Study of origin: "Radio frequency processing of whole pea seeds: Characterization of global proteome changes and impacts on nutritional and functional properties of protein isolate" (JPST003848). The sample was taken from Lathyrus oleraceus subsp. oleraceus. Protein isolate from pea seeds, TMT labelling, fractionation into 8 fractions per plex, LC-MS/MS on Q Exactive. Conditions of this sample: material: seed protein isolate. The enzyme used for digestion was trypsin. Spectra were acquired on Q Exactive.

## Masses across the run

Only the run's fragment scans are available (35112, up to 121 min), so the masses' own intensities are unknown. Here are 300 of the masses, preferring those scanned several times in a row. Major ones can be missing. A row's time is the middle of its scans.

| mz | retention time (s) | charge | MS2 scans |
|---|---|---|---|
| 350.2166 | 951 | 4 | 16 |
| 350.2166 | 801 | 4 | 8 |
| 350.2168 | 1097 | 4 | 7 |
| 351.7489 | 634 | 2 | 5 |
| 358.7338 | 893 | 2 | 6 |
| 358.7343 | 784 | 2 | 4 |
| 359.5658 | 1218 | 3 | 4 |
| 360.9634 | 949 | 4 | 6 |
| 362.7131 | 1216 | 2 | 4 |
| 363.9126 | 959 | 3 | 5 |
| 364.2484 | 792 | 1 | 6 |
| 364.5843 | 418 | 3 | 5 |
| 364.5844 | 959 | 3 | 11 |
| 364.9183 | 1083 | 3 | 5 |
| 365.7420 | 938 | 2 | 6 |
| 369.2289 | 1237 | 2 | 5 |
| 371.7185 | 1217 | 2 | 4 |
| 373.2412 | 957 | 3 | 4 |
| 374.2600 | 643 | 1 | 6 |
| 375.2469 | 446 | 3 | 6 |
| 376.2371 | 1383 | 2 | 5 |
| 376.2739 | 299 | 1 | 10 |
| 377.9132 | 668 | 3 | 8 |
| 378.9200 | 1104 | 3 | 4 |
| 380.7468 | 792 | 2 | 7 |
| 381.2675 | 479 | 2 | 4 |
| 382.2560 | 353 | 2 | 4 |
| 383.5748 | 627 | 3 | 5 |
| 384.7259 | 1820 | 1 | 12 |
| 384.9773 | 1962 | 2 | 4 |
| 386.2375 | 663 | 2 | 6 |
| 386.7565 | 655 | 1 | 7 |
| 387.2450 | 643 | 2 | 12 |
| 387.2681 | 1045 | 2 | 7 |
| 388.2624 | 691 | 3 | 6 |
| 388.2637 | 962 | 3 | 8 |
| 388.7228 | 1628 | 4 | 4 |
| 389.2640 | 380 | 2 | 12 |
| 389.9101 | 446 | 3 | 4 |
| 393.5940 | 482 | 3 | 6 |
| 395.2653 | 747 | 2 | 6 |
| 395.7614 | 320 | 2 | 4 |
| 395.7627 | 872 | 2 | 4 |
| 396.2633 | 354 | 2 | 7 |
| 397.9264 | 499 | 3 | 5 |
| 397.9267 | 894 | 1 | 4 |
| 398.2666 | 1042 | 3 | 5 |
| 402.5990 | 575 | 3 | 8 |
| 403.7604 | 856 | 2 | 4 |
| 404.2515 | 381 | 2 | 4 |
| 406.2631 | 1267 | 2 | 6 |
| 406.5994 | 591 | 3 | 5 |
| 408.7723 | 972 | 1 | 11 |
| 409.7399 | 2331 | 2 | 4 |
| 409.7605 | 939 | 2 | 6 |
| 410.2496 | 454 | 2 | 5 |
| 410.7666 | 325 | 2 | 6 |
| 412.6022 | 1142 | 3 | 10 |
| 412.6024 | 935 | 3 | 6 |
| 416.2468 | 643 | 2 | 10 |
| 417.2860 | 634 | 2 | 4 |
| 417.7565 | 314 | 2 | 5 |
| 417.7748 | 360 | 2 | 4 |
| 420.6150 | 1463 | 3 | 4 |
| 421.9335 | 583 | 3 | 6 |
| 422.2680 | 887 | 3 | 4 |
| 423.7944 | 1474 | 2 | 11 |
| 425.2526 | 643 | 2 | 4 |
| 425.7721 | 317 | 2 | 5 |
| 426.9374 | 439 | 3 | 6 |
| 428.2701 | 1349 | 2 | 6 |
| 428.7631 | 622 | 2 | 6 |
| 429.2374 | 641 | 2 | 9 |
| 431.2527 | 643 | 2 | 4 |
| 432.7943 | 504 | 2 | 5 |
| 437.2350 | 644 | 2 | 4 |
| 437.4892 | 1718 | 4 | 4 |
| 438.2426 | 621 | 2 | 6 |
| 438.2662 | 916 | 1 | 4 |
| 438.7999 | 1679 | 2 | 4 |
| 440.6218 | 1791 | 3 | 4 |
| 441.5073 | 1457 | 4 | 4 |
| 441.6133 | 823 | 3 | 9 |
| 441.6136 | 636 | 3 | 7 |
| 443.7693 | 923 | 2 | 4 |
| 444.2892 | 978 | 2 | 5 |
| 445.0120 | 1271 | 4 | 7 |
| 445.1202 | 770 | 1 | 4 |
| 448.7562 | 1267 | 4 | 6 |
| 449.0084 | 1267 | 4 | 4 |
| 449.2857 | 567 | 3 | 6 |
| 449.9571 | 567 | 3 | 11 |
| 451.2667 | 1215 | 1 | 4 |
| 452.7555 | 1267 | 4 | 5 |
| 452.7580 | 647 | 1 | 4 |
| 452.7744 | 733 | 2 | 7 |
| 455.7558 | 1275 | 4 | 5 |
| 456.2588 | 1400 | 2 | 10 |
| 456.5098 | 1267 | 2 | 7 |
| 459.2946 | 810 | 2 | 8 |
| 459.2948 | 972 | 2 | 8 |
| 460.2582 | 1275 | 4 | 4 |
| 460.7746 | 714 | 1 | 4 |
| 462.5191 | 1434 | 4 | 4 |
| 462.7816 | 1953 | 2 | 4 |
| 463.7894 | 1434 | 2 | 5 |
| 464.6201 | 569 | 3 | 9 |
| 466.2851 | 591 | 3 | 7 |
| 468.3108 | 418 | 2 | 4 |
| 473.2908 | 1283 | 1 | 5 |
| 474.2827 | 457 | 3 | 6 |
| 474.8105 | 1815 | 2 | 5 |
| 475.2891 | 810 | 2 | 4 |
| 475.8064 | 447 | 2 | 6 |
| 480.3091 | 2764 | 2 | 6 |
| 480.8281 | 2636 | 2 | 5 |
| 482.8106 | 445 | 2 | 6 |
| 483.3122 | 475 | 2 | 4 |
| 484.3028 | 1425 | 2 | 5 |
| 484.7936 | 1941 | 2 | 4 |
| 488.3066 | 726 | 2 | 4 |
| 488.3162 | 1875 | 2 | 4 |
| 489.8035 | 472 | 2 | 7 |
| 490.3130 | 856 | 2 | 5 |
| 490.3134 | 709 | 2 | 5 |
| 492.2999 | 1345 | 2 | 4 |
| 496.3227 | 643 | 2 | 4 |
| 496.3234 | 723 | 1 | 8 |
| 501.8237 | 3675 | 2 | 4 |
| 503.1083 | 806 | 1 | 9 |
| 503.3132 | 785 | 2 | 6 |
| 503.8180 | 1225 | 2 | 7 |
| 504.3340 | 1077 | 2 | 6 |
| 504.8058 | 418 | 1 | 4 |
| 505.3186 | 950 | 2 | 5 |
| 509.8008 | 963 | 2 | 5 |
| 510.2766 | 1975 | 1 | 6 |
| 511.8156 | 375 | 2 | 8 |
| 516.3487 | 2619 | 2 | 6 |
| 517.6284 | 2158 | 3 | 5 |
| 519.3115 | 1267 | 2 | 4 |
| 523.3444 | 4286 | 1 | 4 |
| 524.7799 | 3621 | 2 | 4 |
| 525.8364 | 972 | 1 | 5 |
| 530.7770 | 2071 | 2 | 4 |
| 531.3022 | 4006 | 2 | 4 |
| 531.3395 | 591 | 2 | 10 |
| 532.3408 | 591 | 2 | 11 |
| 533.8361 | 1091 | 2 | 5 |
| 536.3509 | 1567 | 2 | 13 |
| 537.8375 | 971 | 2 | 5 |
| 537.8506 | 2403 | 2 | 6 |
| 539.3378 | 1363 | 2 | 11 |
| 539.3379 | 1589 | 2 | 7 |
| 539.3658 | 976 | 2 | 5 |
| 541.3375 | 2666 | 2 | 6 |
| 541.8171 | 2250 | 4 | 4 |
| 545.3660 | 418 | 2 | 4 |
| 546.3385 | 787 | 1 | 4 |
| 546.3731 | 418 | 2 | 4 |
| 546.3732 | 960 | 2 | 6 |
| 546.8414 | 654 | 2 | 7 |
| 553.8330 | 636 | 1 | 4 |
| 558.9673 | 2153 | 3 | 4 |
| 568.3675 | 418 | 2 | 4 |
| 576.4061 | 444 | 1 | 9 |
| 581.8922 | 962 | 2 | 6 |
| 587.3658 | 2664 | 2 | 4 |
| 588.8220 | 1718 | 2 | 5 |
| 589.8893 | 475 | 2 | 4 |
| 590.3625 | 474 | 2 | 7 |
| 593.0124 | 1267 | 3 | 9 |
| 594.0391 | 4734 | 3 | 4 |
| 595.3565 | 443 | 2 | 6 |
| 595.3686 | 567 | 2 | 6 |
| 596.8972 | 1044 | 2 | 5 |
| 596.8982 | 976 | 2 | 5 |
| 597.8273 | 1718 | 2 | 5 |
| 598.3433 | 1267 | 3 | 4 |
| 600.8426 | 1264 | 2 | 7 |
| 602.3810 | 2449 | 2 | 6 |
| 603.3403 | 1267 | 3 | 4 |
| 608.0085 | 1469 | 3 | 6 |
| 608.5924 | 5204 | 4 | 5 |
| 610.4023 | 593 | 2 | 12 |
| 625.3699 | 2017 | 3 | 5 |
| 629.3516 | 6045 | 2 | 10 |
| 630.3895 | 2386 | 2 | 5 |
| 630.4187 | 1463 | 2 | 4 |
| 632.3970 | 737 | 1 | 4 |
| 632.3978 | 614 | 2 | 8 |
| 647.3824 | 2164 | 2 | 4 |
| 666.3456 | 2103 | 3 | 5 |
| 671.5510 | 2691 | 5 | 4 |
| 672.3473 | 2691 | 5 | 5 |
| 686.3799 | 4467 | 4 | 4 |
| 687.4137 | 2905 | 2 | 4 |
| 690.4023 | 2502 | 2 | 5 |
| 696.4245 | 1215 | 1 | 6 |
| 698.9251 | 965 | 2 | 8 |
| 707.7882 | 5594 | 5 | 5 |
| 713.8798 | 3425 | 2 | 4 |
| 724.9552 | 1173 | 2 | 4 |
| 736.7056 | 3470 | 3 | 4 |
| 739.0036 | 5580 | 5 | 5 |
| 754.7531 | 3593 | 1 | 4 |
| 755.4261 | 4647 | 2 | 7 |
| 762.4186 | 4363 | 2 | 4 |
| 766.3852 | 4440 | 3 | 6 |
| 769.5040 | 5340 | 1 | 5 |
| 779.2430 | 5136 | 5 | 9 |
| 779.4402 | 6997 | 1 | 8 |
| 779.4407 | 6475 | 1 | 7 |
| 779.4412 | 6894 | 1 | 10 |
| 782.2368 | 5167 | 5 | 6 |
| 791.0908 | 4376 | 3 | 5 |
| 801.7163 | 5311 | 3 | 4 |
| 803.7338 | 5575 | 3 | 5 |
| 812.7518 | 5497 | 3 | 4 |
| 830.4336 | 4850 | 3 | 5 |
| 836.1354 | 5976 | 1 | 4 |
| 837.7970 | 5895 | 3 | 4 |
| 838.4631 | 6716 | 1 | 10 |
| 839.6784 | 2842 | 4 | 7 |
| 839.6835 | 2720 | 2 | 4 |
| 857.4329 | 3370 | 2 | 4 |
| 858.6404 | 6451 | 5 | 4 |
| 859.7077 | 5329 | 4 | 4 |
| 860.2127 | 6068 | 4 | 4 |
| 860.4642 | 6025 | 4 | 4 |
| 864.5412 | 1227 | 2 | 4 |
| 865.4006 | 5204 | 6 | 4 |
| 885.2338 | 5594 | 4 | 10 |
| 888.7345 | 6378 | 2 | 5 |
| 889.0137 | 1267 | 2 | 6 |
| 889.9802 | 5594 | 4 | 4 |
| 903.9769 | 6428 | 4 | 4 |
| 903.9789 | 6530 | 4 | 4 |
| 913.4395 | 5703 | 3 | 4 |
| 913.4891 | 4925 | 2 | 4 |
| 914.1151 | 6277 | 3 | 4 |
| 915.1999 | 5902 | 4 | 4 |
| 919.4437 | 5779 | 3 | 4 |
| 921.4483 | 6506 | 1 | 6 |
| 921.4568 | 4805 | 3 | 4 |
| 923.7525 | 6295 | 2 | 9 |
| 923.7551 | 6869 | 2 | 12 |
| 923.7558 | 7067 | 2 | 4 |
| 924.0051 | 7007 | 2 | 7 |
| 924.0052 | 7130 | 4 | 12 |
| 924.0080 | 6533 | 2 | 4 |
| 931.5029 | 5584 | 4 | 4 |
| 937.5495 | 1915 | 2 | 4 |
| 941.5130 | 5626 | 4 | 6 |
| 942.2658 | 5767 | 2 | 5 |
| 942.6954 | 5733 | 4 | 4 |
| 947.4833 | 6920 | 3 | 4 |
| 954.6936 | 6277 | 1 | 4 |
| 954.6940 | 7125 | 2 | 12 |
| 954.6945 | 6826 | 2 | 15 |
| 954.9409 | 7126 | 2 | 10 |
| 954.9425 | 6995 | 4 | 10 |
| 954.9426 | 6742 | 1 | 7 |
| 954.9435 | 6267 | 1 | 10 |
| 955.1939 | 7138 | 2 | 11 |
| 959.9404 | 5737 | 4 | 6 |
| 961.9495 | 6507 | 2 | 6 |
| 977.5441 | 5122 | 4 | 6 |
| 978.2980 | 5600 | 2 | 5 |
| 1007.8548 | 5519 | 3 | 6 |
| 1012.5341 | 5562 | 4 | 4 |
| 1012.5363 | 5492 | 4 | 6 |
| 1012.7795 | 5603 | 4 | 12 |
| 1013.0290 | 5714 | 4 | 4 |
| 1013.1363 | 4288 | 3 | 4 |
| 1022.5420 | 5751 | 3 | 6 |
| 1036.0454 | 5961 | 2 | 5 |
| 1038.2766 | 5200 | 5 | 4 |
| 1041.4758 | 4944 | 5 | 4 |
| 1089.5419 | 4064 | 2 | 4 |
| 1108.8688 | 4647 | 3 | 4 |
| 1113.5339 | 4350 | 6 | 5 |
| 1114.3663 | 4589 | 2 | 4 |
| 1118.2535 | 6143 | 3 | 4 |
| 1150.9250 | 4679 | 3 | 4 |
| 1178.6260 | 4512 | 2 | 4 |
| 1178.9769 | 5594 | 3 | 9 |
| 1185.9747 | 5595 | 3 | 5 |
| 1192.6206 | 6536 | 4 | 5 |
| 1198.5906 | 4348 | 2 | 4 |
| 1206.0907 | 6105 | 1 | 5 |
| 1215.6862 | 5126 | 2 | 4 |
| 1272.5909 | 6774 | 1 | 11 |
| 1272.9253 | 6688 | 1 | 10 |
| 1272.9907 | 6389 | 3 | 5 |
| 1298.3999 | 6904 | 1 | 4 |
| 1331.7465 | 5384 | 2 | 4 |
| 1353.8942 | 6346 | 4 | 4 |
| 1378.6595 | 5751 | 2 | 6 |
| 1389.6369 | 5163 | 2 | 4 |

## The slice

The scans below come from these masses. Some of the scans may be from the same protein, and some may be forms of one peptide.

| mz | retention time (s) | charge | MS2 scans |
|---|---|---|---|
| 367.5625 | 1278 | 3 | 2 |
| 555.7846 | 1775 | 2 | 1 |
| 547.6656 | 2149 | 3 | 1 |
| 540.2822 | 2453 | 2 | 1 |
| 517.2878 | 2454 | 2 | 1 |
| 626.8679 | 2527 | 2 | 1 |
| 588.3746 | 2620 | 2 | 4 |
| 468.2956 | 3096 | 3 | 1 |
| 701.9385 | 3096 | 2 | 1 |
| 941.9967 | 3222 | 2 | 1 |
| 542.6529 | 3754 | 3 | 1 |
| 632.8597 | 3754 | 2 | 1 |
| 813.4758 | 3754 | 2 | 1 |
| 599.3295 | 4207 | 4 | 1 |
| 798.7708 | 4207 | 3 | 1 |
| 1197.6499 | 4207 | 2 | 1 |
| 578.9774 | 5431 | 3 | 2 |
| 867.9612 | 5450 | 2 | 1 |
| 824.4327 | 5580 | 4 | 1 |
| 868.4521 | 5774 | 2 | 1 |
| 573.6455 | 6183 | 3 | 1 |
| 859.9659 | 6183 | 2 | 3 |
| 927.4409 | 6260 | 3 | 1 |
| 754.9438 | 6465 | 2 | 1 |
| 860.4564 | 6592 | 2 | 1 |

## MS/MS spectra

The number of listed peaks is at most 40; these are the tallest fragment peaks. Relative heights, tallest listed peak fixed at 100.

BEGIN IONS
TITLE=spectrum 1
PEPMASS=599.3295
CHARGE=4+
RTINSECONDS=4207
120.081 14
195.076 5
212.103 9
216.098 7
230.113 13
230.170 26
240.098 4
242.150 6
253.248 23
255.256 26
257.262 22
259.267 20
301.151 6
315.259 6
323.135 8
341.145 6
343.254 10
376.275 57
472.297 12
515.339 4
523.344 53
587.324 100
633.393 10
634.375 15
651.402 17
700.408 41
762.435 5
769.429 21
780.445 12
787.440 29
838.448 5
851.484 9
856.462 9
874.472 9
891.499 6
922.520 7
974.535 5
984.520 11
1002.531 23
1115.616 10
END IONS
Putative peptide: [TMT6plex]-IEDLSSQLQTQAAEQFK[TMT6plex]
ID confidence: very high, 99%
Source protein: NAC-A/B domain-containing protein (KIW84_032764, A0A9D4XU61)
Matched peaks: 376.275 is y1 | 523.344 is y2 | 651.402 is y3 | 780.445 is y4 | 851.484 is y5 | 922.520 is y6 | 343.254 is b1 | 472.297 is b2 | 587.324 is b3 | 700.408 is b4 | 787.440 is b5 | 874.472 is b6 | 1002.531 is b7 | 1115.616 is b8 | 633.393 is y3-H2O | 634.375 is y3-NH3 | 762.435 is y4-H2O | 769.429 is b5-H2O | 856.462 is b6-H2O | 984.520 is b7-H2O | 315.259 is a1 | 974.535 is a7 | 212.103 is QT-H2O internal | 216.098 is SQ internal | 230.113 is QT internal | 242.150 is QL internal | 301.151 is TQA internal | 120.081 is Imm-F | 230.170 is intact tag

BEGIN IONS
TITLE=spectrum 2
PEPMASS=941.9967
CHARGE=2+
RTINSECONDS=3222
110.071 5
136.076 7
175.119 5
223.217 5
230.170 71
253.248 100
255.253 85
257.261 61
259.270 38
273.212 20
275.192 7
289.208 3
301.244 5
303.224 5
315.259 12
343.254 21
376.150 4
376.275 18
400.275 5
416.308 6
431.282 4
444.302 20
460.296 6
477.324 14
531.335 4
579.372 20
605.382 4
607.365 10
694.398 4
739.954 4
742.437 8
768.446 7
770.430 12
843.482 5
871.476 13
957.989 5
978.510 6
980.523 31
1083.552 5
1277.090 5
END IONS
Putative peptide: none found

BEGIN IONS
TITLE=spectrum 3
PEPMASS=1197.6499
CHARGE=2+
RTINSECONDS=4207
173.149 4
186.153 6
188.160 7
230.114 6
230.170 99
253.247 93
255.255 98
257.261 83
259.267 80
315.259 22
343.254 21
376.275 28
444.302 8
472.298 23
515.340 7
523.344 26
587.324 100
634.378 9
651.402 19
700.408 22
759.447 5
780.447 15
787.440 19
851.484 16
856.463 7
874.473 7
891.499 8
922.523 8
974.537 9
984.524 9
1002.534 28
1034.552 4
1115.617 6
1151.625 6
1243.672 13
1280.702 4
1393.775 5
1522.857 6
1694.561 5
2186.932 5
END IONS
The same neutral mass as scan 1, in a different charge state and at about the same time. Shared peaks include that scan's b7, b8, y1, y2, y3, y4, y5 and y6.
Putative peptide: [TMT6plex]-IEDLSSQLQTQAAEQFK[TMT6plex]
ID confidence: very high, 99%
Source protein: NAC-A/B domain-containing protein (KIW84_032764, A0A9D4XU61)
Matched peaks: 376.275 is y1 | 523.344 is y2 | 651.402 is y3 | 780.447 is y4 | 851.484 is y5 | 922.523 is y6 | 1151.625 is y8 | 343.254 is b1 | 472.298 is b2 | 587.324 is b3 | 700.408 is b4 | 787.440 is b5 | 874.473 is b6 | 1002.534 is b7 | 1115.617 is b8 | 1243.672 is b9 | 634.378 is y3-NH3 | 856.463 is b6-H2O | 984.524 is b7-H2O | 315.259 is a1 | 444.302 is a2 | 759.447 is a5 | 974.537 is a7 | 230.114 is QT internal | 230.170 is intact tag

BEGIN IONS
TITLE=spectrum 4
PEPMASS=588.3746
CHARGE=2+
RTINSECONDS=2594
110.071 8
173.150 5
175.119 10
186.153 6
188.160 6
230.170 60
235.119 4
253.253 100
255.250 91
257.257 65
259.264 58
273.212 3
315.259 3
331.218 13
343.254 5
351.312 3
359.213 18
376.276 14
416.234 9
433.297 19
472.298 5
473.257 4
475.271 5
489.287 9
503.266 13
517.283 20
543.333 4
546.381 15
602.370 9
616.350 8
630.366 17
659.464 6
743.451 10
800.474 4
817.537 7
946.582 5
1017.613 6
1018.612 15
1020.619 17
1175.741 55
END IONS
Putative peptide: [TMT6plex]-EGTILGK[TMT6plex]
ID confidence: very high, 99%
Source protein: Thioredoxin h (trxh, Q9AR82)
Matched peaks: 376.276 is y1 | 433.297 is y2 | 546.381 is y3 | 659.464 is y4 | 817.537 is y6 | 359.213 is b1 | 416.234 is b2 | 517.283 is b3 | 630.366 is b4 | 743.451 is b5 | 800.474 is b6 | 331.218 is a1 | 489.287 is a3 | 602.370 is a4 | 1175.741 is precursor | 230.170 is intact tag

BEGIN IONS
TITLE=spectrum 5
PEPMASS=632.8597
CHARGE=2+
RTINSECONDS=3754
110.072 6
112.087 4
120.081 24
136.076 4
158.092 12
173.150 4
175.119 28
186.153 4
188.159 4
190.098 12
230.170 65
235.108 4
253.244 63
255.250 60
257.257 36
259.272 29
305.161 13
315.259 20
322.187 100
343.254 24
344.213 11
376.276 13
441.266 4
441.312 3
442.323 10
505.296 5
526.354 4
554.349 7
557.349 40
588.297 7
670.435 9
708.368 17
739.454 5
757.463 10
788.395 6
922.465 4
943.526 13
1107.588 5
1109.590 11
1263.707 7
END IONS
Putative peptide: [TMT6plex]-IVDLSADFR
ID confidence: very high, 99%
Source protein: Probable N-acetyl-gamma-glutamyl-phosphate reductase, chloroplastic (KIW84_063014, A0A9D5A921)
Matched peaks: 175.119 is y1 | 322.187 is y2 | 708.368 is y6 | 922.465 is y8 | 343.254 is b1 | 442.323 is b2 | 557.349 is b3 | 670.435 is b4 | 757.463 is b5 | 943.526 is b7 | 158.092 is y1-NH3 | 305.161 is y2-NH3 | 739.454 is b5-H2O | 315.259 is a1 | 112.087 is Imm-R-NH3 | 120.081 is Imm-F | 230.170 is intact tag

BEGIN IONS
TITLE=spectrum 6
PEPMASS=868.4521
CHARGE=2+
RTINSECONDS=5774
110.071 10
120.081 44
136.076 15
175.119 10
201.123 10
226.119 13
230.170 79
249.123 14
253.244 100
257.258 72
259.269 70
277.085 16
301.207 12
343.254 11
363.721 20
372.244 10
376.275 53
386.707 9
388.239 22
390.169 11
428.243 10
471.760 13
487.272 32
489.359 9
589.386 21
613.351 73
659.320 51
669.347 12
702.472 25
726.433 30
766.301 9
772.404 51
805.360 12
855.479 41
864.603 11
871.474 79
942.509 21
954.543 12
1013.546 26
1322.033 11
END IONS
Putative peptide: [TMT6plex]-AAN[Deamidated]GDIVAAIM[Oxidation]ELTT
ID confidence: very high, 99%
Source protein: NAC-A/B domain-containing protein (KIW84_032764, A0A9D4XU61)
Matched peaks: 301.207 is b1 | 372.244 is b2 | 487.272 is b3 | 659.320 is b5 | 772.404 is b6 | 871.474 is b7 | 942.509 is b8 | 1013.546 is b9 | 390.169 is IM[Oxidation]E internal | 230.170 is intact tag

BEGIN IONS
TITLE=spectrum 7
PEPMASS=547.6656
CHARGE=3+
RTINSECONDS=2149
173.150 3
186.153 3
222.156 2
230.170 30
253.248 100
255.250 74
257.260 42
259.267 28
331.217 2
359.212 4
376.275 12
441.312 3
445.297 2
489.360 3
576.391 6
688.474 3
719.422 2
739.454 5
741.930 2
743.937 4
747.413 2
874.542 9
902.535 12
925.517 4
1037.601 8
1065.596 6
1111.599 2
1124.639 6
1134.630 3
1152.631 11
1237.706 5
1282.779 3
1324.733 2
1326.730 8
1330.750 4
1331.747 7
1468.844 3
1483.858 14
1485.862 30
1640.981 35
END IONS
Putative peptide: [TMT6plex]-EK[TMT6plex]GEYSIK[TMT6plex]
ID confidence: moderate, 65%
Alternatives: [TMT6plex]-EK[TMT6plex]GEYSLK[TMT6plex] (very low, 20%)
I/L variants: identical fragment masses.
Source protein: aldehyde dehydrogenase (NAD(+)) (KIW84_043710, A0A9D5APG0)
Matched peaks (best match): 376.275 is y1 | 489.360 is y2 | 576.391 is y3 | 739.454 is y4 | 925.517 is y6 | 1282.779 is y7 | 359.212 is b1 | 902.535 is b4 | 1065.596 is b5 | 1152.631 is b6 | 331.217 is a1 | 688.474 is a2 | 874.542 is a4 | 1037.601 is a5 | 1124.639 is a6 | 1640.981 is precursor | 230.170 is intact tag

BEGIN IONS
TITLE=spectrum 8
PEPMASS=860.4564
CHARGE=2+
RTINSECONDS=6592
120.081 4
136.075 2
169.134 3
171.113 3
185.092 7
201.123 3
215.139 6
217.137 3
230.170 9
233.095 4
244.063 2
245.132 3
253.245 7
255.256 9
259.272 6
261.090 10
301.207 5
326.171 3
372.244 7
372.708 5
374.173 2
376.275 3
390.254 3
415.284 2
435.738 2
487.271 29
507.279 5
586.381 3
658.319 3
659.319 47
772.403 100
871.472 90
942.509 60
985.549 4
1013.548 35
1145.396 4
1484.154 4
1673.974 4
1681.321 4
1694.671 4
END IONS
Against scan 6, this peptide measures about 15.99 Da lighter. Recurring here: scan 6's b1, b2, b3, b5, b6, b7, b8 and b9.
Putative peptide: [TMT6plex]-AAN[Deamidated]GDIVAAIMELTT
ID confidence: very high, 98%
Source protein: NAC-A/B domain-containing protein (KIW84_032764, A0A9D4XU61)
Matched peaks: 301.207 is b1 | 372.244 is b2 | 487.271 is b3 | 659.319 is b5 | 772.403 is b6 | 871.472 is b7 | 942.509 is b8 | 1013.548 is b9 | 985.549 is a9 | 171.113 is VA internal | 215.139 is LT internal | 217.137 is IM-CO internal | 233.095 is ME-CO internal | 245.132 is IM internal | 261.090 is ME internal | 374.173 is IME internal | 230.170 is intact tag

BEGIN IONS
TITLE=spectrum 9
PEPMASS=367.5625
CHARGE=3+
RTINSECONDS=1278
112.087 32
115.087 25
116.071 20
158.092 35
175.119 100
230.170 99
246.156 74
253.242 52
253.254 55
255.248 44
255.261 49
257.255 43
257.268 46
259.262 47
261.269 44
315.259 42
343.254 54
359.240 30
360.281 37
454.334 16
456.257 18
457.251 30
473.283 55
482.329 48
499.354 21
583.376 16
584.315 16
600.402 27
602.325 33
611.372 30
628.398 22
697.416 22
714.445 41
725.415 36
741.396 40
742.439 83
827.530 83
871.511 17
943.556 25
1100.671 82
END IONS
Putative peptide: [TMT6plex]-IRENIAR
ID confidence: high, 90%
Matched peaks: 175.119 is y1 | 246.156 is y2 | 359.240 is y3 | 473.283 is y4 | 602.325 is y5 | 343.254 is b1 | 499.354 is b2 | 628.398 is b3 | 742.439 is b4 | 158.092 is y1-NH3 | 456.257 is y4-NH3 | 584.315 is y5-H2O | 741.396 is y6-NH3 | 482.329 is b2-NH3 | 611.372 is b3-NH3 | 725.415 is b4-NH3 | 315.259 is a1 | 600.402 is a3 | 714.445 is a4 | 1100.671 is precursor | 112.087 is Imm-R-NH3 | 230.170 is intact tag

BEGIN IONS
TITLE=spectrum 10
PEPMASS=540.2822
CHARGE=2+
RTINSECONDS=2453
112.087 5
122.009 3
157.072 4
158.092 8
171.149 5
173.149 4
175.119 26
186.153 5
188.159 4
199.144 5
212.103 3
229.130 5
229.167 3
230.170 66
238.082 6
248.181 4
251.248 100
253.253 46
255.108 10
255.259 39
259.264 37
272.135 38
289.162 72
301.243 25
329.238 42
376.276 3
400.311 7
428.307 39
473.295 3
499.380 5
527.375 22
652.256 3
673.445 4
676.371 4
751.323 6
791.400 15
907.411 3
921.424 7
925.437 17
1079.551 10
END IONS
Putative peptide: [+229.1629]-VVVC[+45.9877]DNR
ID confidence: high, 90%
Source protein: Uncharacterized protein (KIW84_034688, A0A9D5B4W5)
Matched peaks: 175.119 is y1 | 289.162 is y2 | 652.256 is y5 | 751.323 is y6 | 329.238 is b1 | 428.307 is b2 | 527.375 is b3 | 676.371 is b4 | 791.400 is b5 | 158.092 is y1-NH3 | 272.135 is y2-NH3 | 301.243 is a1 | 400.311 is a2 | 499.380 is a3 | 1079.551 is precursor | 171.149 is VV-CO internal | 199.144 is VV internal | 112.087 is Imm-R-NH3 | 230.170 is intact tag

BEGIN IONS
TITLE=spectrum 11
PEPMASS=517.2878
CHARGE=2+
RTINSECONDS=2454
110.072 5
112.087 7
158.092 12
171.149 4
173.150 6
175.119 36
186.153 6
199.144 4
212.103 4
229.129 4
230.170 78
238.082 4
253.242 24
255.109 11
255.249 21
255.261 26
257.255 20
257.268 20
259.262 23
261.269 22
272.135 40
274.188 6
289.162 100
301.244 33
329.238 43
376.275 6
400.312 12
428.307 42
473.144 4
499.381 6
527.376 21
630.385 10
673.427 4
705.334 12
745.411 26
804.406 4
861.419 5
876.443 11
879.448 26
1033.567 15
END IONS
Against scan 10, the neutral mass is about 45.99 Da lighter. The peaks in common include scan 10's b1, b2, b3, y1 and y2. Shifted by that mass: scan 10's b4 to 630.385, b5 to 745.411, y6 to 705.334.
Putative peptide: [+229.1629]-VVVCDNR
ID confidence: high, 85%
Source protein: Uncharacterized protein (KIW84_034688, A0A9D5B4W5)
Matched peaks: 175.119 is y1 | 289.162 is y2 | 705.334 is y6 | 329.238 is b1 | 428.307 is b2 | 527.376 is b3 | 630.385 is b4 | 745.411 is b5 | 158.092 is y1-NH3 | 272.135 is y2-NH3 | 301.244 is a1 | 400.312 is a2 | 499.381 is a3 | 1033.567 is precursor | 171.149 is VV-CO internal | 199.144 is VV internal | 112.087 is Imm-R-NH3 | 230.170 is intact tag

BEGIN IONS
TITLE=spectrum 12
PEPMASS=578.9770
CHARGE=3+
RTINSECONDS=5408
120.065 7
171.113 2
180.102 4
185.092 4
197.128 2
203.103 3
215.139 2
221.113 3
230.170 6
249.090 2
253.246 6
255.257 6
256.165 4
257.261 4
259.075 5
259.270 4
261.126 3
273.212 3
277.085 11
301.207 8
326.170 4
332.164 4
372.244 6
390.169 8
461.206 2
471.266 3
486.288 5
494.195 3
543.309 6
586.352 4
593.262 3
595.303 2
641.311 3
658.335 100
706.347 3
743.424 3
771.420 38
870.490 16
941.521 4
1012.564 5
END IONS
Against scan 6, this peptide measures about 0.98 Da lighter. Shared peaks include scan 6's b1 and b2. Shifted by that mass: scan 6's b3 to 486.288, b5 to 658.335, b6 to 771.420, b7 to 870.490, b8 to 941.521.
Putative peptide: [TMT6plex]-AANGDIVAAIM[Oxidation]ELTT
ID confidence: very high, 99%
Source protein: NAC-A/B domain-containing protein (KIW84_032764, A0A9D4XU61)
Matched peaks: 120.065 is y1 | 221.113 is y2 | 301.207 is b1 | 372.244 is b2 | 486.288 is b3 | 543.309 is b4 | 658.335 is b5 | 771.420 is b6 | 870.490 is b7 | 941.521 is b8 | 1012.564 is b9 | 203.103 is y2-H2O | 641.311 is b5-NH3 | 273.212 is a1 | 743.424 is a6 | 171.113 is VA internal | 197.128 is LT-H2O internal | 215.139 is LT internal | 249.090 is M[Oxidation]E-CO internal | 256.165 is AAI internal | 259.075 is M[Oxidation]E-H2O internal | 261.126 is IM[Oxidation] internal | 277.085 is M[Oxidation]E internal | 332.164 is AIM[Oxidation] internal | 390.169 is IM[Oxidation]E internal | 461.206 is AIM[Oxidation]E internal | 230.170 is intact tag

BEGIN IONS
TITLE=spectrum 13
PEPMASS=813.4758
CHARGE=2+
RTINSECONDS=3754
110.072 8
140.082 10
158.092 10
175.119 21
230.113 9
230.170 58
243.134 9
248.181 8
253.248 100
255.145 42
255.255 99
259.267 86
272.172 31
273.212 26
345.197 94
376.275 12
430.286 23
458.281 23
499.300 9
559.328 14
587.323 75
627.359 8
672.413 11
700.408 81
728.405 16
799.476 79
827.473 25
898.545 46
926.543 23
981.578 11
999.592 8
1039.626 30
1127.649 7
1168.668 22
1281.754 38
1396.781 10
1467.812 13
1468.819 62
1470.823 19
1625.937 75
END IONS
Putative peptide: [TMT6plex]-DIELVVTQAGVPR
ID confidence: very high, 99%
Source protein: NAC-A/B domain-containing protein (KIW84_032764, A0A9D4XU61)
Matched peaks: 175.119 is y1 | 272.172 is y2 | 499.300 is y5 | 627.359 is y6 | 728.405 is y7 | 827.473 is y8 | 926.543 is y9 | 1039.626 is y10 | 1168.668 is y11 | 1281.754 is y12 | 345.197 is b1 | 458.281 is b2 | 587.323 is b3 | 700.408 is b4 | 799.476 is b5 | 898.545 is b6 | 999.592 is b7 | 1127.649 is b8 | 158.092 is y1-NH3 | 255.145 is y2-NH3 | 981.578 is b7-H2O | 430.286 is a2 | 559.328 is a3 | 672.413 is a4 | 1625.937 is precursor | 230.113 is TQ internal | 243.134 is IE internal | 230.170 is intact tag

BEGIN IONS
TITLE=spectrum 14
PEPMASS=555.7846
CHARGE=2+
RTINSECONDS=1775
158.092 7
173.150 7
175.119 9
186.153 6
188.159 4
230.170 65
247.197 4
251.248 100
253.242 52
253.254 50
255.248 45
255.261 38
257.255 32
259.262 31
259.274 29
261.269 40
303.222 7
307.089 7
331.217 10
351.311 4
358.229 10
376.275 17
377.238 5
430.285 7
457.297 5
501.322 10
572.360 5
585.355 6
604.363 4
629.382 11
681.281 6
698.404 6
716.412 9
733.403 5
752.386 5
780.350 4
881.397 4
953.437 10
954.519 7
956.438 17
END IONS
Putative peptide: [+229.1629]-TVAAGSAC[+45.9877]R
ID confidence: high, 90%
Source protein: Uncharacterized protein (KIW84_034688, A0A9D5B4W5)
Matched peaks: 175.119 is y1 | 681.281 is y7 | 780.350 is y8 | 331.217 is b1 | 430.285 is b2 | 501.322 is b3 | 572.360 is b4 | 629.382 is b5 | 716.412 is b6 | 158.092 is y1-NH3 | 307.089 is y2-NH3 | 698.404 is b6-H2O | 303.222 is a1 | 230.170 is intact tag

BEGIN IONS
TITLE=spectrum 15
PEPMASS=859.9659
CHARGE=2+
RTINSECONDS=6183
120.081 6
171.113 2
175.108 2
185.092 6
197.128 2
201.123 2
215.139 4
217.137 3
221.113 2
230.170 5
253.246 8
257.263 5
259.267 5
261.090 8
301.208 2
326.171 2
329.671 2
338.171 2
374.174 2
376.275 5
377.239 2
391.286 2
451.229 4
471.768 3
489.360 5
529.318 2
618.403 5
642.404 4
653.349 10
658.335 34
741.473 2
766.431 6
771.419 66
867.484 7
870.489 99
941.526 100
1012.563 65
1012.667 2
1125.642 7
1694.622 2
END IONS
Against scan 8, this peptide measures about 0.98 Da lighter. The peaks in common include scan 8's b1. Moved by the same mass: that scan's b5 to 658.335, b6 to 771.419, b7 to 870.489, b8 to 941.526, b9 to 1012.563.
Putative peptide: [TMT6plex]-AANGDIVAAIMELTT
ID confidence: very high, 99%
Source protein: NAC-A/B domain-containing protein (KIW84_032764, A0A9D4XU61)
Matched peaks: 221.113 is y2 | 301.208 is b1 | 658.335 is b5 | 771.419 is b6 | 870.489 is b7 | 941.526 is b8 | 1012.563 is b9 | 1125.642 is b10 | 171.113 is VA internal | 197.128 is LT-H2O internal | 215.139 is LT internal | 261.090 is ME internal | 374.174 is IME internal | 230.170 is intact tag

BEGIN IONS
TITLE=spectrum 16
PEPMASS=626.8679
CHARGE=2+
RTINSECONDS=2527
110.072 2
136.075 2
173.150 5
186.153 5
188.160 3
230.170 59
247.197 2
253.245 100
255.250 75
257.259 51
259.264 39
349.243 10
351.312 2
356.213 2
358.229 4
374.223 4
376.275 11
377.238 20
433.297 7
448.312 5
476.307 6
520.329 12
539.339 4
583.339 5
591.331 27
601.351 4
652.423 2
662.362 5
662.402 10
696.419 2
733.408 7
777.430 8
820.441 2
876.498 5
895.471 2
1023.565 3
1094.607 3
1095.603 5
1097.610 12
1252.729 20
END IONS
Putative peptide: [TMT6plex]-FVDAASGK[TMT6plex]
ID confidence: very high, 99%
Source protein: aldehyde dehydrogenase (NAD(+)) (KIW84_043710, A0A9D5APG0)
Matched peaks: 376.275 is y1 | 433.297 is y2 | 520.329 is y3 | 662.402 is y5 | 777.430 is y6 | 876.498 is y7 | 377.238 is b1 | 476.307 is b2 | 591.331 is b3 | 733.408 is b5 | 820.441 is b6 | 349.243 is a1 | 448.312 is a2 | 1252.729 is precursor | 230.170 is intact tag

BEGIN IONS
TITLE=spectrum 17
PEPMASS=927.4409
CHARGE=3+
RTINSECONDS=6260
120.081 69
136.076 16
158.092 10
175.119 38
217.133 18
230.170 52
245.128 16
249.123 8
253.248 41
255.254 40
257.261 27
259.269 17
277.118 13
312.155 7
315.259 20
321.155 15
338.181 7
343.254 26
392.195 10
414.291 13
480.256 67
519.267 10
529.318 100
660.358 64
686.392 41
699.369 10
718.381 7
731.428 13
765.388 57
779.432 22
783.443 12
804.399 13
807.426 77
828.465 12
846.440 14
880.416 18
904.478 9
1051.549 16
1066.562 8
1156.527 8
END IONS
Putative peptide: no confident match

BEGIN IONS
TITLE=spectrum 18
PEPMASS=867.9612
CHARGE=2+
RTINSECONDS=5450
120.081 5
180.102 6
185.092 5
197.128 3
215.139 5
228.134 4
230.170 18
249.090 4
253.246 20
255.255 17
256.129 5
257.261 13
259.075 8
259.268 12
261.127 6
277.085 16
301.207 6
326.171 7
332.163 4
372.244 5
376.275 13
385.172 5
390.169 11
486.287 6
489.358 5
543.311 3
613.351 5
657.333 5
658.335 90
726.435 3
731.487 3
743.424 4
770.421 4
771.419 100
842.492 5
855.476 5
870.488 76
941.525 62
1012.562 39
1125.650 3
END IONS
Same neutral mass as scan 12, at another charge. Recurring here: scan 12's b2, b3, b4, b5, b6, b7, b8 and b9.
Putative peptide: [TMT6plex]-AANGDIVAAIM[Oxidation]ELTT
ID confidence: very high, 98%
Source protein: NAC-A/B domain-containing protein (KIW84_032764, A0A9D4XU61)
Matched peaks: 301.207 is b1 | 372.244 is b2 | 486.287 is b3 | 543.311 is b4 | 658.335 is b5 | 771.419 is b6 | 870.488 is b7 | 941.525 is b8 | 1012.562 is b9 | 1125.650 is b10 | 743.424 is a6 | 842.492 is a7 | 197.128 is LT-H2O internal | 215.139 is LT internal | 249.090 is M[Oxidation]E-CO internal | 259.075 is M[Oxidation]E-H2O internal | 261.127 is IM[Oxidation] internal | 277.085 is M[Oxidation]E internal | 332.163 is AIM[Oxidation] internal | 390.169 is IM[Oxidation]E internal | 230.170 is intact tag

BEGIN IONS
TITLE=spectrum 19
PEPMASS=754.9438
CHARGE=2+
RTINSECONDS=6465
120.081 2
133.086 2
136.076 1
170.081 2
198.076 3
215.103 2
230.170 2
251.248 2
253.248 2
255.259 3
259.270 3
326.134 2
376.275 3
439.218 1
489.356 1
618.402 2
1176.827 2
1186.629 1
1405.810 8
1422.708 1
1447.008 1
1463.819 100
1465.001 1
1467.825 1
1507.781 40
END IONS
Putative peptide: unknown

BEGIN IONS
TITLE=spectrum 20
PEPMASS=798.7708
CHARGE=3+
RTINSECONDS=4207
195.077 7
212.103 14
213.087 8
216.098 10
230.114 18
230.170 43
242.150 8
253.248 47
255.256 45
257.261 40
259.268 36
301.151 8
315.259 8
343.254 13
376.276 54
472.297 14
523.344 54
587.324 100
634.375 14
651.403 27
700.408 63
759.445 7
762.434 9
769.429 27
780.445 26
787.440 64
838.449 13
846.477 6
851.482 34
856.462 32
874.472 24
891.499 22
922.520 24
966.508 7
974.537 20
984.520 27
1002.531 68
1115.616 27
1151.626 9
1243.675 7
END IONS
The same neutral mass as scan 1, in a different charge state and at about the same time. The peaks in common include scan 1's b7, b8, y1, y2, y3, y4, y5 and y6.
Putative peptide: [TMT6plex]-IEDLSSQLQTQAAEQFK[TMT6plex]
ID confidence: very high, 99%
Source protein: NAC-A/B domain-containing protein (KIW84_032764, A0A9D4XU61)
Matched peaks: 376.276 is y1 | 523.344 is y2 | 651.403 is y3 | 780.445 is y4 | 851.482 is y5 | 922.520 is y6 | 1151.626 is y8 | 343.254 is b1 | 472.297 is b2 | 587.324 is b3 | 700.408 is b4 | 787.440 is b5 | 874.472 is b6 | 1002.531 is b7 | 1115.616 is b8 | 1243.675 is b9 | 634.375 is y3-NH3 | 762.434 is y4-H2O | 769.429 is b5-H2O | 856.462 is b6-H2O | 984.520 is b7-H2O | 315.259 is a1 | 759.445 is a5 | 846.477 is a6 | 974.537 is a7 | 212.103 is QT-H2O internal | 216.098 is SQ internal | 230.114 is QT internal | 242.150 is QL internal | 301.151 is TQA internal | 230.170 is intact tag

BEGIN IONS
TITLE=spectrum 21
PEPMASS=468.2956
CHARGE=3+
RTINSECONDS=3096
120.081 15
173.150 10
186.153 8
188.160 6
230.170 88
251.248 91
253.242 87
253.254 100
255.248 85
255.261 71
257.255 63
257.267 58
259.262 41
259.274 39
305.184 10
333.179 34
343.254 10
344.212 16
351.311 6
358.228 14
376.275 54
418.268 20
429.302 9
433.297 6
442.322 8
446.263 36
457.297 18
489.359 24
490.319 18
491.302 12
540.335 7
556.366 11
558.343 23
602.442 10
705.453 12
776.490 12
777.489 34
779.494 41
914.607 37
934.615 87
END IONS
Putative peptide: [TMT6plex]-QVTLELGGK[TMT6plex]
ID confidence: high, 90%
Source protein: aldehyde dehydrogenase (NAD(+)) (KIW84_043710, A0A9D5APG0)
Matched peaks: 376.275 is y1 | 433.297 is y2 | 490.319 is y3 | 358.228 is b1 | 457.297 is b2 | 558.343 is b3 | 540.335 is b3-H2O | 429.302 is a2 | 230.170 is intact tag

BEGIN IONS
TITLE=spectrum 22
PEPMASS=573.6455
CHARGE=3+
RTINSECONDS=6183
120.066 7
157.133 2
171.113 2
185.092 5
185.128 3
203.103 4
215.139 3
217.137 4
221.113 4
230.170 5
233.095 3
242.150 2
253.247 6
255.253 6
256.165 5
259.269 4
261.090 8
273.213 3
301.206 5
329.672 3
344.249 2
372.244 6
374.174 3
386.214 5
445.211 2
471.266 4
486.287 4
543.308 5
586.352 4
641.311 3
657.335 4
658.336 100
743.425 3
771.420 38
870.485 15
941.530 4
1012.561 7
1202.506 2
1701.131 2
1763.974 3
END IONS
The same neutral mass as scan 15, at another charge and at about the same time. Recurring here: scan 15's b1, b5, b6, b7, b8, b9 and y2.
Putative peptide: [TMT6plex]-AANGDIVAAIMELTT
ID confidence: very high, 99%
Source protein: NAC-A/B domain-containing protein (KIW84_032764, A0A9D4XU61)
Matched peaks: 120.066 is y1 | 221.113 is y2 | 301.206 is b1 | 372.244 is b2 | 486.287 is b3 | 543.308 is b4 | 658.336 is b5 | 771.420 is b6 | 870.485 is b7 | 941.530 is b8 | 1012.561 is b9 | 203.103 is y2-H2O | 641.311 is b5-NH3 | 273.213 is a1 | 344.249 is a2 | 743.425 is a6 | 157.133 is AI-CO internal | 171.113 is VA internal | 185.128 is AI internal | 215.139 is LT internal | 233.095 is ME-CO internal | 242.150 is VAA internal | 256.165 is AAI internal | 261.090 is ME internal | 374.174 is IME internal | 445.211 is AIME internal | 230.170 is intact tag

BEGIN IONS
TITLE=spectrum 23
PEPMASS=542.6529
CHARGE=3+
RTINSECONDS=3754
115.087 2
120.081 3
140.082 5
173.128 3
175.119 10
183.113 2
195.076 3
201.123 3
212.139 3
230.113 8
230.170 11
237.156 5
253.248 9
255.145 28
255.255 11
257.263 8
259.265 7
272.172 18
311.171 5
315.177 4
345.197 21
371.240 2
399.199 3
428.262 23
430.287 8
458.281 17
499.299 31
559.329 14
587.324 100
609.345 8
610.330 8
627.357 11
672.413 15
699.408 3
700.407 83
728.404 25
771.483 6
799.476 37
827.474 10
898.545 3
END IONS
Same neutral mass as scan 13, at another charge and at about the same time. Recurring here: that scan's b5, b6, y1, y2, y5, y6, y7 and y8.
Putative peptide: [TMT6plex]-DIELVVTQAGVPR
ID confidence: very high, 99%
Source protein: NAC-A/B domain-containing protein (KIW84_032764, A0A9D4XU61)
Matched peaks: 175.119 is y1 | 272.172 is y2 | 371.240 is y3 | 428.262 is y4 | 499.299 is y5 | 627.357 is y6 | 728.404 is y7 | 827.474 is y8 | 345.197 is b1 | 458.281 is b2 | 587.324 is b3 | 700.407 is b4 | 799.476 is b5 | 898.545 is b6 | 255.145 is y2-NH3 | 610.330 is y6-NH3 | 430.287 is a2 | 559.329 is a3 | 672.413 is a4 | 771.483 is a5 | 173.128 is VT-CO internal | 183.113 is VT-H2O internal | 201.123 is VT internal | 230.113 is TQ internal | 230.170 is intact tag

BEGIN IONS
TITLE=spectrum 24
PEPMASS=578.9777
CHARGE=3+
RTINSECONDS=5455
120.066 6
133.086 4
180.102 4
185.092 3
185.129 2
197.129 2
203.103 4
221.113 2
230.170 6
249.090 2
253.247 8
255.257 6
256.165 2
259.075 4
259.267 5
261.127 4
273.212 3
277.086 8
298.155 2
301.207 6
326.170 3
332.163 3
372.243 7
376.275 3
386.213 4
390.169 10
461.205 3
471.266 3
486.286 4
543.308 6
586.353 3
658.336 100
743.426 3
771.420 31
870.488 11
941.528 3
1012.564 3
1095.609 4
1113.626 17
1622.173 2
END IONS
Same precursor as scan 12. Recurring here: scan 12's b4, b5, b6, b7, b8, b9, y1 and y2.
Putative peptide: [TMT6plex]-AANGDIVAAIM[Oxidation]ELTT
ID confidence: very high, 99%
Source protein: NAC-A/B domain-containing protein (KIW84_032764, A0A9D4XU61)
Matched peaks: 120.066 is y1 | 221.113 is y2 | 301.207 is b1 | 372.243 is b2 | 486.286 is b3 | 543.308 is b4 | 658.336 is b5 | 771.420 is b6 | 870.488 is b7 | 941.528 is b8 | 1012.564 is b9 | 203.103 is y2-H2O | 273.212 is a1 | 743.426 is a6 | 185.129 is AI internal | 249.090 is M[Oxidation]E-CO internal | 256.165 is AAI internal | 259.075 is M[Oxidation]E-H2O internal | 261.127 is IM[Oxidation] internal | 277.086 is M[Oxidation]E internal | 332.163 is AIM[Oxidation] internal | 390.169 is IM[Oxidation]E internal | 461.205 is AIM[Oxidation]E internal | 230.170 is intact tag

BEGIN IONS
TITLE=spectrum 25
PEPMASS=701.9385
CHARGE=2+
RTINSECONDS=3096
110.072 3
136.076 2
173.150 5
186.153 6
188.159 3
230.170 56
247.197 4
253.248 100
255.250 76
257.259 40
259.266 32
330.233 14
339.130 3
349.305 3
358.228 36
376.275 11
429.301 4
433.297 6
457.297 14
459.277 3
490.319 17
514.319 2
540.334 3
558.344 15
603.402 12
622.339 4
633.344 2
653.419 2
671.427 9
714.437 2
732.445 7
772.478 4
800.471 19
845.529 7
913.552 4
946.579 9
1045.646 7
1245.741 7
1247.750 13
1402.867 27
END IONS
Same neutral mass as scan 21, in a different charge state and at about the same time. The peaks in common include that scan's b1, b2, b3, y1, y2 and y3.
Putative peptide: [TMT6plex]-QVTLELGGK[TMT6plex]
ID confidence: very high, 99%
Source protein: aldehyde dehydrogenase (NAD(+)) (KIW84_043710, A0A9D5APG0)
Matched peaks: 376.275 is y1 | 433.297 is y2 | 490.319 is y3 | 603.402 is y4 | 732.445 is y5 | 845.529 is y6 | 946.579 is y7 | 1045.646 is y8 | 358.228 is b1 | 457.297 is b2 | 558.344 is b3 | 671.427 is b4 | 800.471 is b5 | 913.552 is b6 | 714.437 is y5-H2O | 514.319 is y8-H2O++ | 540.334 is b3-H2O | 653.419 is b4-H2O | 330.233 is a1 | 429.301 is a2 | 772.478 is a5 | 1402.867 is precursor | 230.170 is intact tag

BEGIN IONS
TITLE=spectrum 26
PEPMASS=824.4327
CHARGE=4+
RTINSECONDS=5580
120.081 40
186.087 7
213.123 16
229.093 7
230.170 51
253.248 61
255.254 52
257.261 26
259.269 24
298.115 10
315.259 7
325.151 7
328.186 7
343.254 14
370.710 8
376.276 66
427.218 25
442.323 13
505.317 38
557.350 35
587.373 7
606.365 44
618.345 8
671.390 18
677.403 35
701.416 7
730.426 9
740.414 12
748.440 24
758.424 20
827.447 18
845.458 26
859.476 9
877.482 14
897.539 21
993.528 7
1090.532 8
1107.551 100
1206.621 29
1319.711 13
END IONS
Putative peptide: [TMT6plex]-LVDNSSFDVLNNSLSEVNAGIEAATEK[TMT6plex]
ID confidence: very high, 99%
Source protein: Ubiquitin carboxyl-terminal hydrolase (KIW84_061413, A0A9D4W5S2)
Matched peaks: 376.276 is y1 | 505.317 is y2 | 606.365 is y3 | 677.403 is y4 | 748.440 is y5 | 877.482 is y6 | 343.254 is b1 | 442.323 is b2 | 557.350 is b3 | 671.390 is b4 | 758.424 is b5 | 845.458 is b6 | 1107.551 is b8 | 1206.621 is b9 | 1319.711 is b10 | 730.426 is y5-H2O | 859.476 is y6-H2O | 740.414 is b5-H2O | 827.447 is b6-H2O | 1090.532 is b8-NH3 | 315.259 is a1 | 186.087 is NA internal | 229.093 is NN internal | 328.186 is DVL internal | 120.081 is Imm-F | 230.170 is intact tag

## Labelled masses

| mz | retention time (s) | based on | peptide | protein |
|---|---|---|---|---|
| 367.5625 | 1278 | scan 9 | [TMT6plex]-IRENIAR | - |
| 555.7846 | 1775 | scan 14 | [+229.1629]-TVAAGSAC[+45.9877]R | Uncharacterized protein (A0A9D5B4W5) |
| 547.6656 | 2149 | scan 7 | [TMT6plex]-EK[TMT6plex]GEYSIK[TMT6plex] (I or L uncertain) | aldehyde dehydrogenase (NAD(+)) (A0A9D5APG0) |
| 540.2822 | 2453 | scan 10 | [+229.1629]-VVVC[+45.9877]DNR | Uncharacterized protein (A0A9D5B4W5) |
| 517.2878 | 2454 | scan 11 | [+229.1629]-VVVCDNR | Uncharacterized protein (A0A9D5B4W5) |
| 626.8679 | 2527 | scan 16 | [TMT6plex]-FVDAASGK[TMT6plex] | aldehyde dehydrogenase (NAD(+)) (A0A9D5APG0) |
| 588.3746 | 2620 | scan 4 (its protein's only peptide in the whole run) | [TMT6plex]-EGTILGK[TMT6plex] | trxh (rests on one peptide) |
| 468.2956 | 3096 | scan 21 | [TMT6plex]-QVTLELGGK[TMT6plex] | aldehyde dehydrogenase (NAD(+)) (A0A9D5APG0) |
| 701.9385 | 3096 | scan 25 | [TMT6plex]-QVTLELGGK[TMT6plex] | aldehyde dehydrogenase (NAD(+)) (A0A9D5APG0) |
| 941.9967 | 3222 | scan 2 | unknown | - |
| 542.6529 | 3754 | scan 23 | [TMT6plex]-DIELVVTQAGVPR | NAC-A/B domain-containing protein (A0A9D4XU61) |
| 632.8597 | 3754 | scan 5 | [TMT6plex]-IVDLSADFR | Probable N-acetyl-gamma-glutamyl-phosphate reductase, chloroplastic (A0A9D5A921) |
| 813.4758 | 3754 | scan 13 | [TMT6plex]-DIELVVTQAGVPR | NAC-A/B domain-containing protein (A0A9D4XU61) |
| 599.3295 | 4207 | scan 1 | [TMT6plex]-IEDLSSQLQTQAAEQFK[TMT6plex] | NAC-A/B domain-containing protein (A0A9D4XU61) |
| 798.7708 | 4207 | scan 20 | [TMT6plex]-IEDLSSQLQTQAAEQFK[TMT6plex] | NAC-A/B domain-containing protein (A0A9D4XU61) |
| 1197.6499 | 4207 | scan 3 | [TMT6plex]-IEDLSSQLQTQAAEQFK[TMT6plex] | NAC-A/B domain-containing protein (A0A9D4XU61) |
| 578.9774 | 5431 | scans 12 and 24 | [TMT6plex]-AANGDIVAAIM[Oxidation]ELTT | NAC-A/B domain-containing protein (A0A9D4XU61) |
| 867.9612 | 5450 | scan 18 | [TMT6plex]-AANGDIVAAIM[Oxidation]ELTT | NAC-A/B domain-containing protein (A0A9D4XU61) |
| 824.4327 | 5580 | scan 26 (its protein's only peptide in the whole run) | [TMT6plex]-LVDNSSFDVLNNSLSEVNAGIEAATEK[TMT6plex] | Ubiquitin carboxyl-terminal hydrolase (A0A9D4W5S2) (rests on one peptide) |
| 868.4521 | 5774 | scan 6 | [TMT6plex]-AAN[Deamidated]GDIVAAIM[Oxidation]ELTT | NAC-A/B domain-containing protein (A0A9D4XU61) |
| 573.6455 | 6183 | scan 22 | [TMT6plex]-AANGDIVAAIMELTT | NAC-A/B domain-containing protein (A0A9D4XU61) |
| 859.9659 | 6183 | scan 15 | [TMT6plex]-AANGDIVAAIMELTT | NAC-A/B domain-containing protein (A0A9D4XU61) |
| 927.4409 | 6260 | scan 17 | unknown | - |
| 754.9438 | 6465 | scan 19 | unknown | - |
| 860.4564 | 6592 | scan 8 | [TMT6plex]-AAN[Deamidated]GDIVAAIMELTT | NAC-A/B domain-containing protein (A0A9D4XU61) |

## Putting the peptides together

- Scans 1, 3, 6, 8, 12, 13, 15, 18, 20, 22, 23 and 24: 3 peptides of NAC-A/B domain-containing protein (KIW84_032764, A0A9D4XU61). These scans cover residues 118-134, 166-178 and 187-201 of its 201 residues.
- Scans 7, 16, 21 and 25: 3 peptides of aldehyde dehydrogenase (NAD(+)) (KIW84_043710, A0A9D5APG0). These scans cover residues 69-76, 304-312 and 516-523 of its 541 residues.
- Scans 10, 11 and 14: 2 peptides of Uncharacterized protein (KIW84_034688, A0A9D5B4W5). These scans cover residues 8-14 and 59-67 of its 79 residues.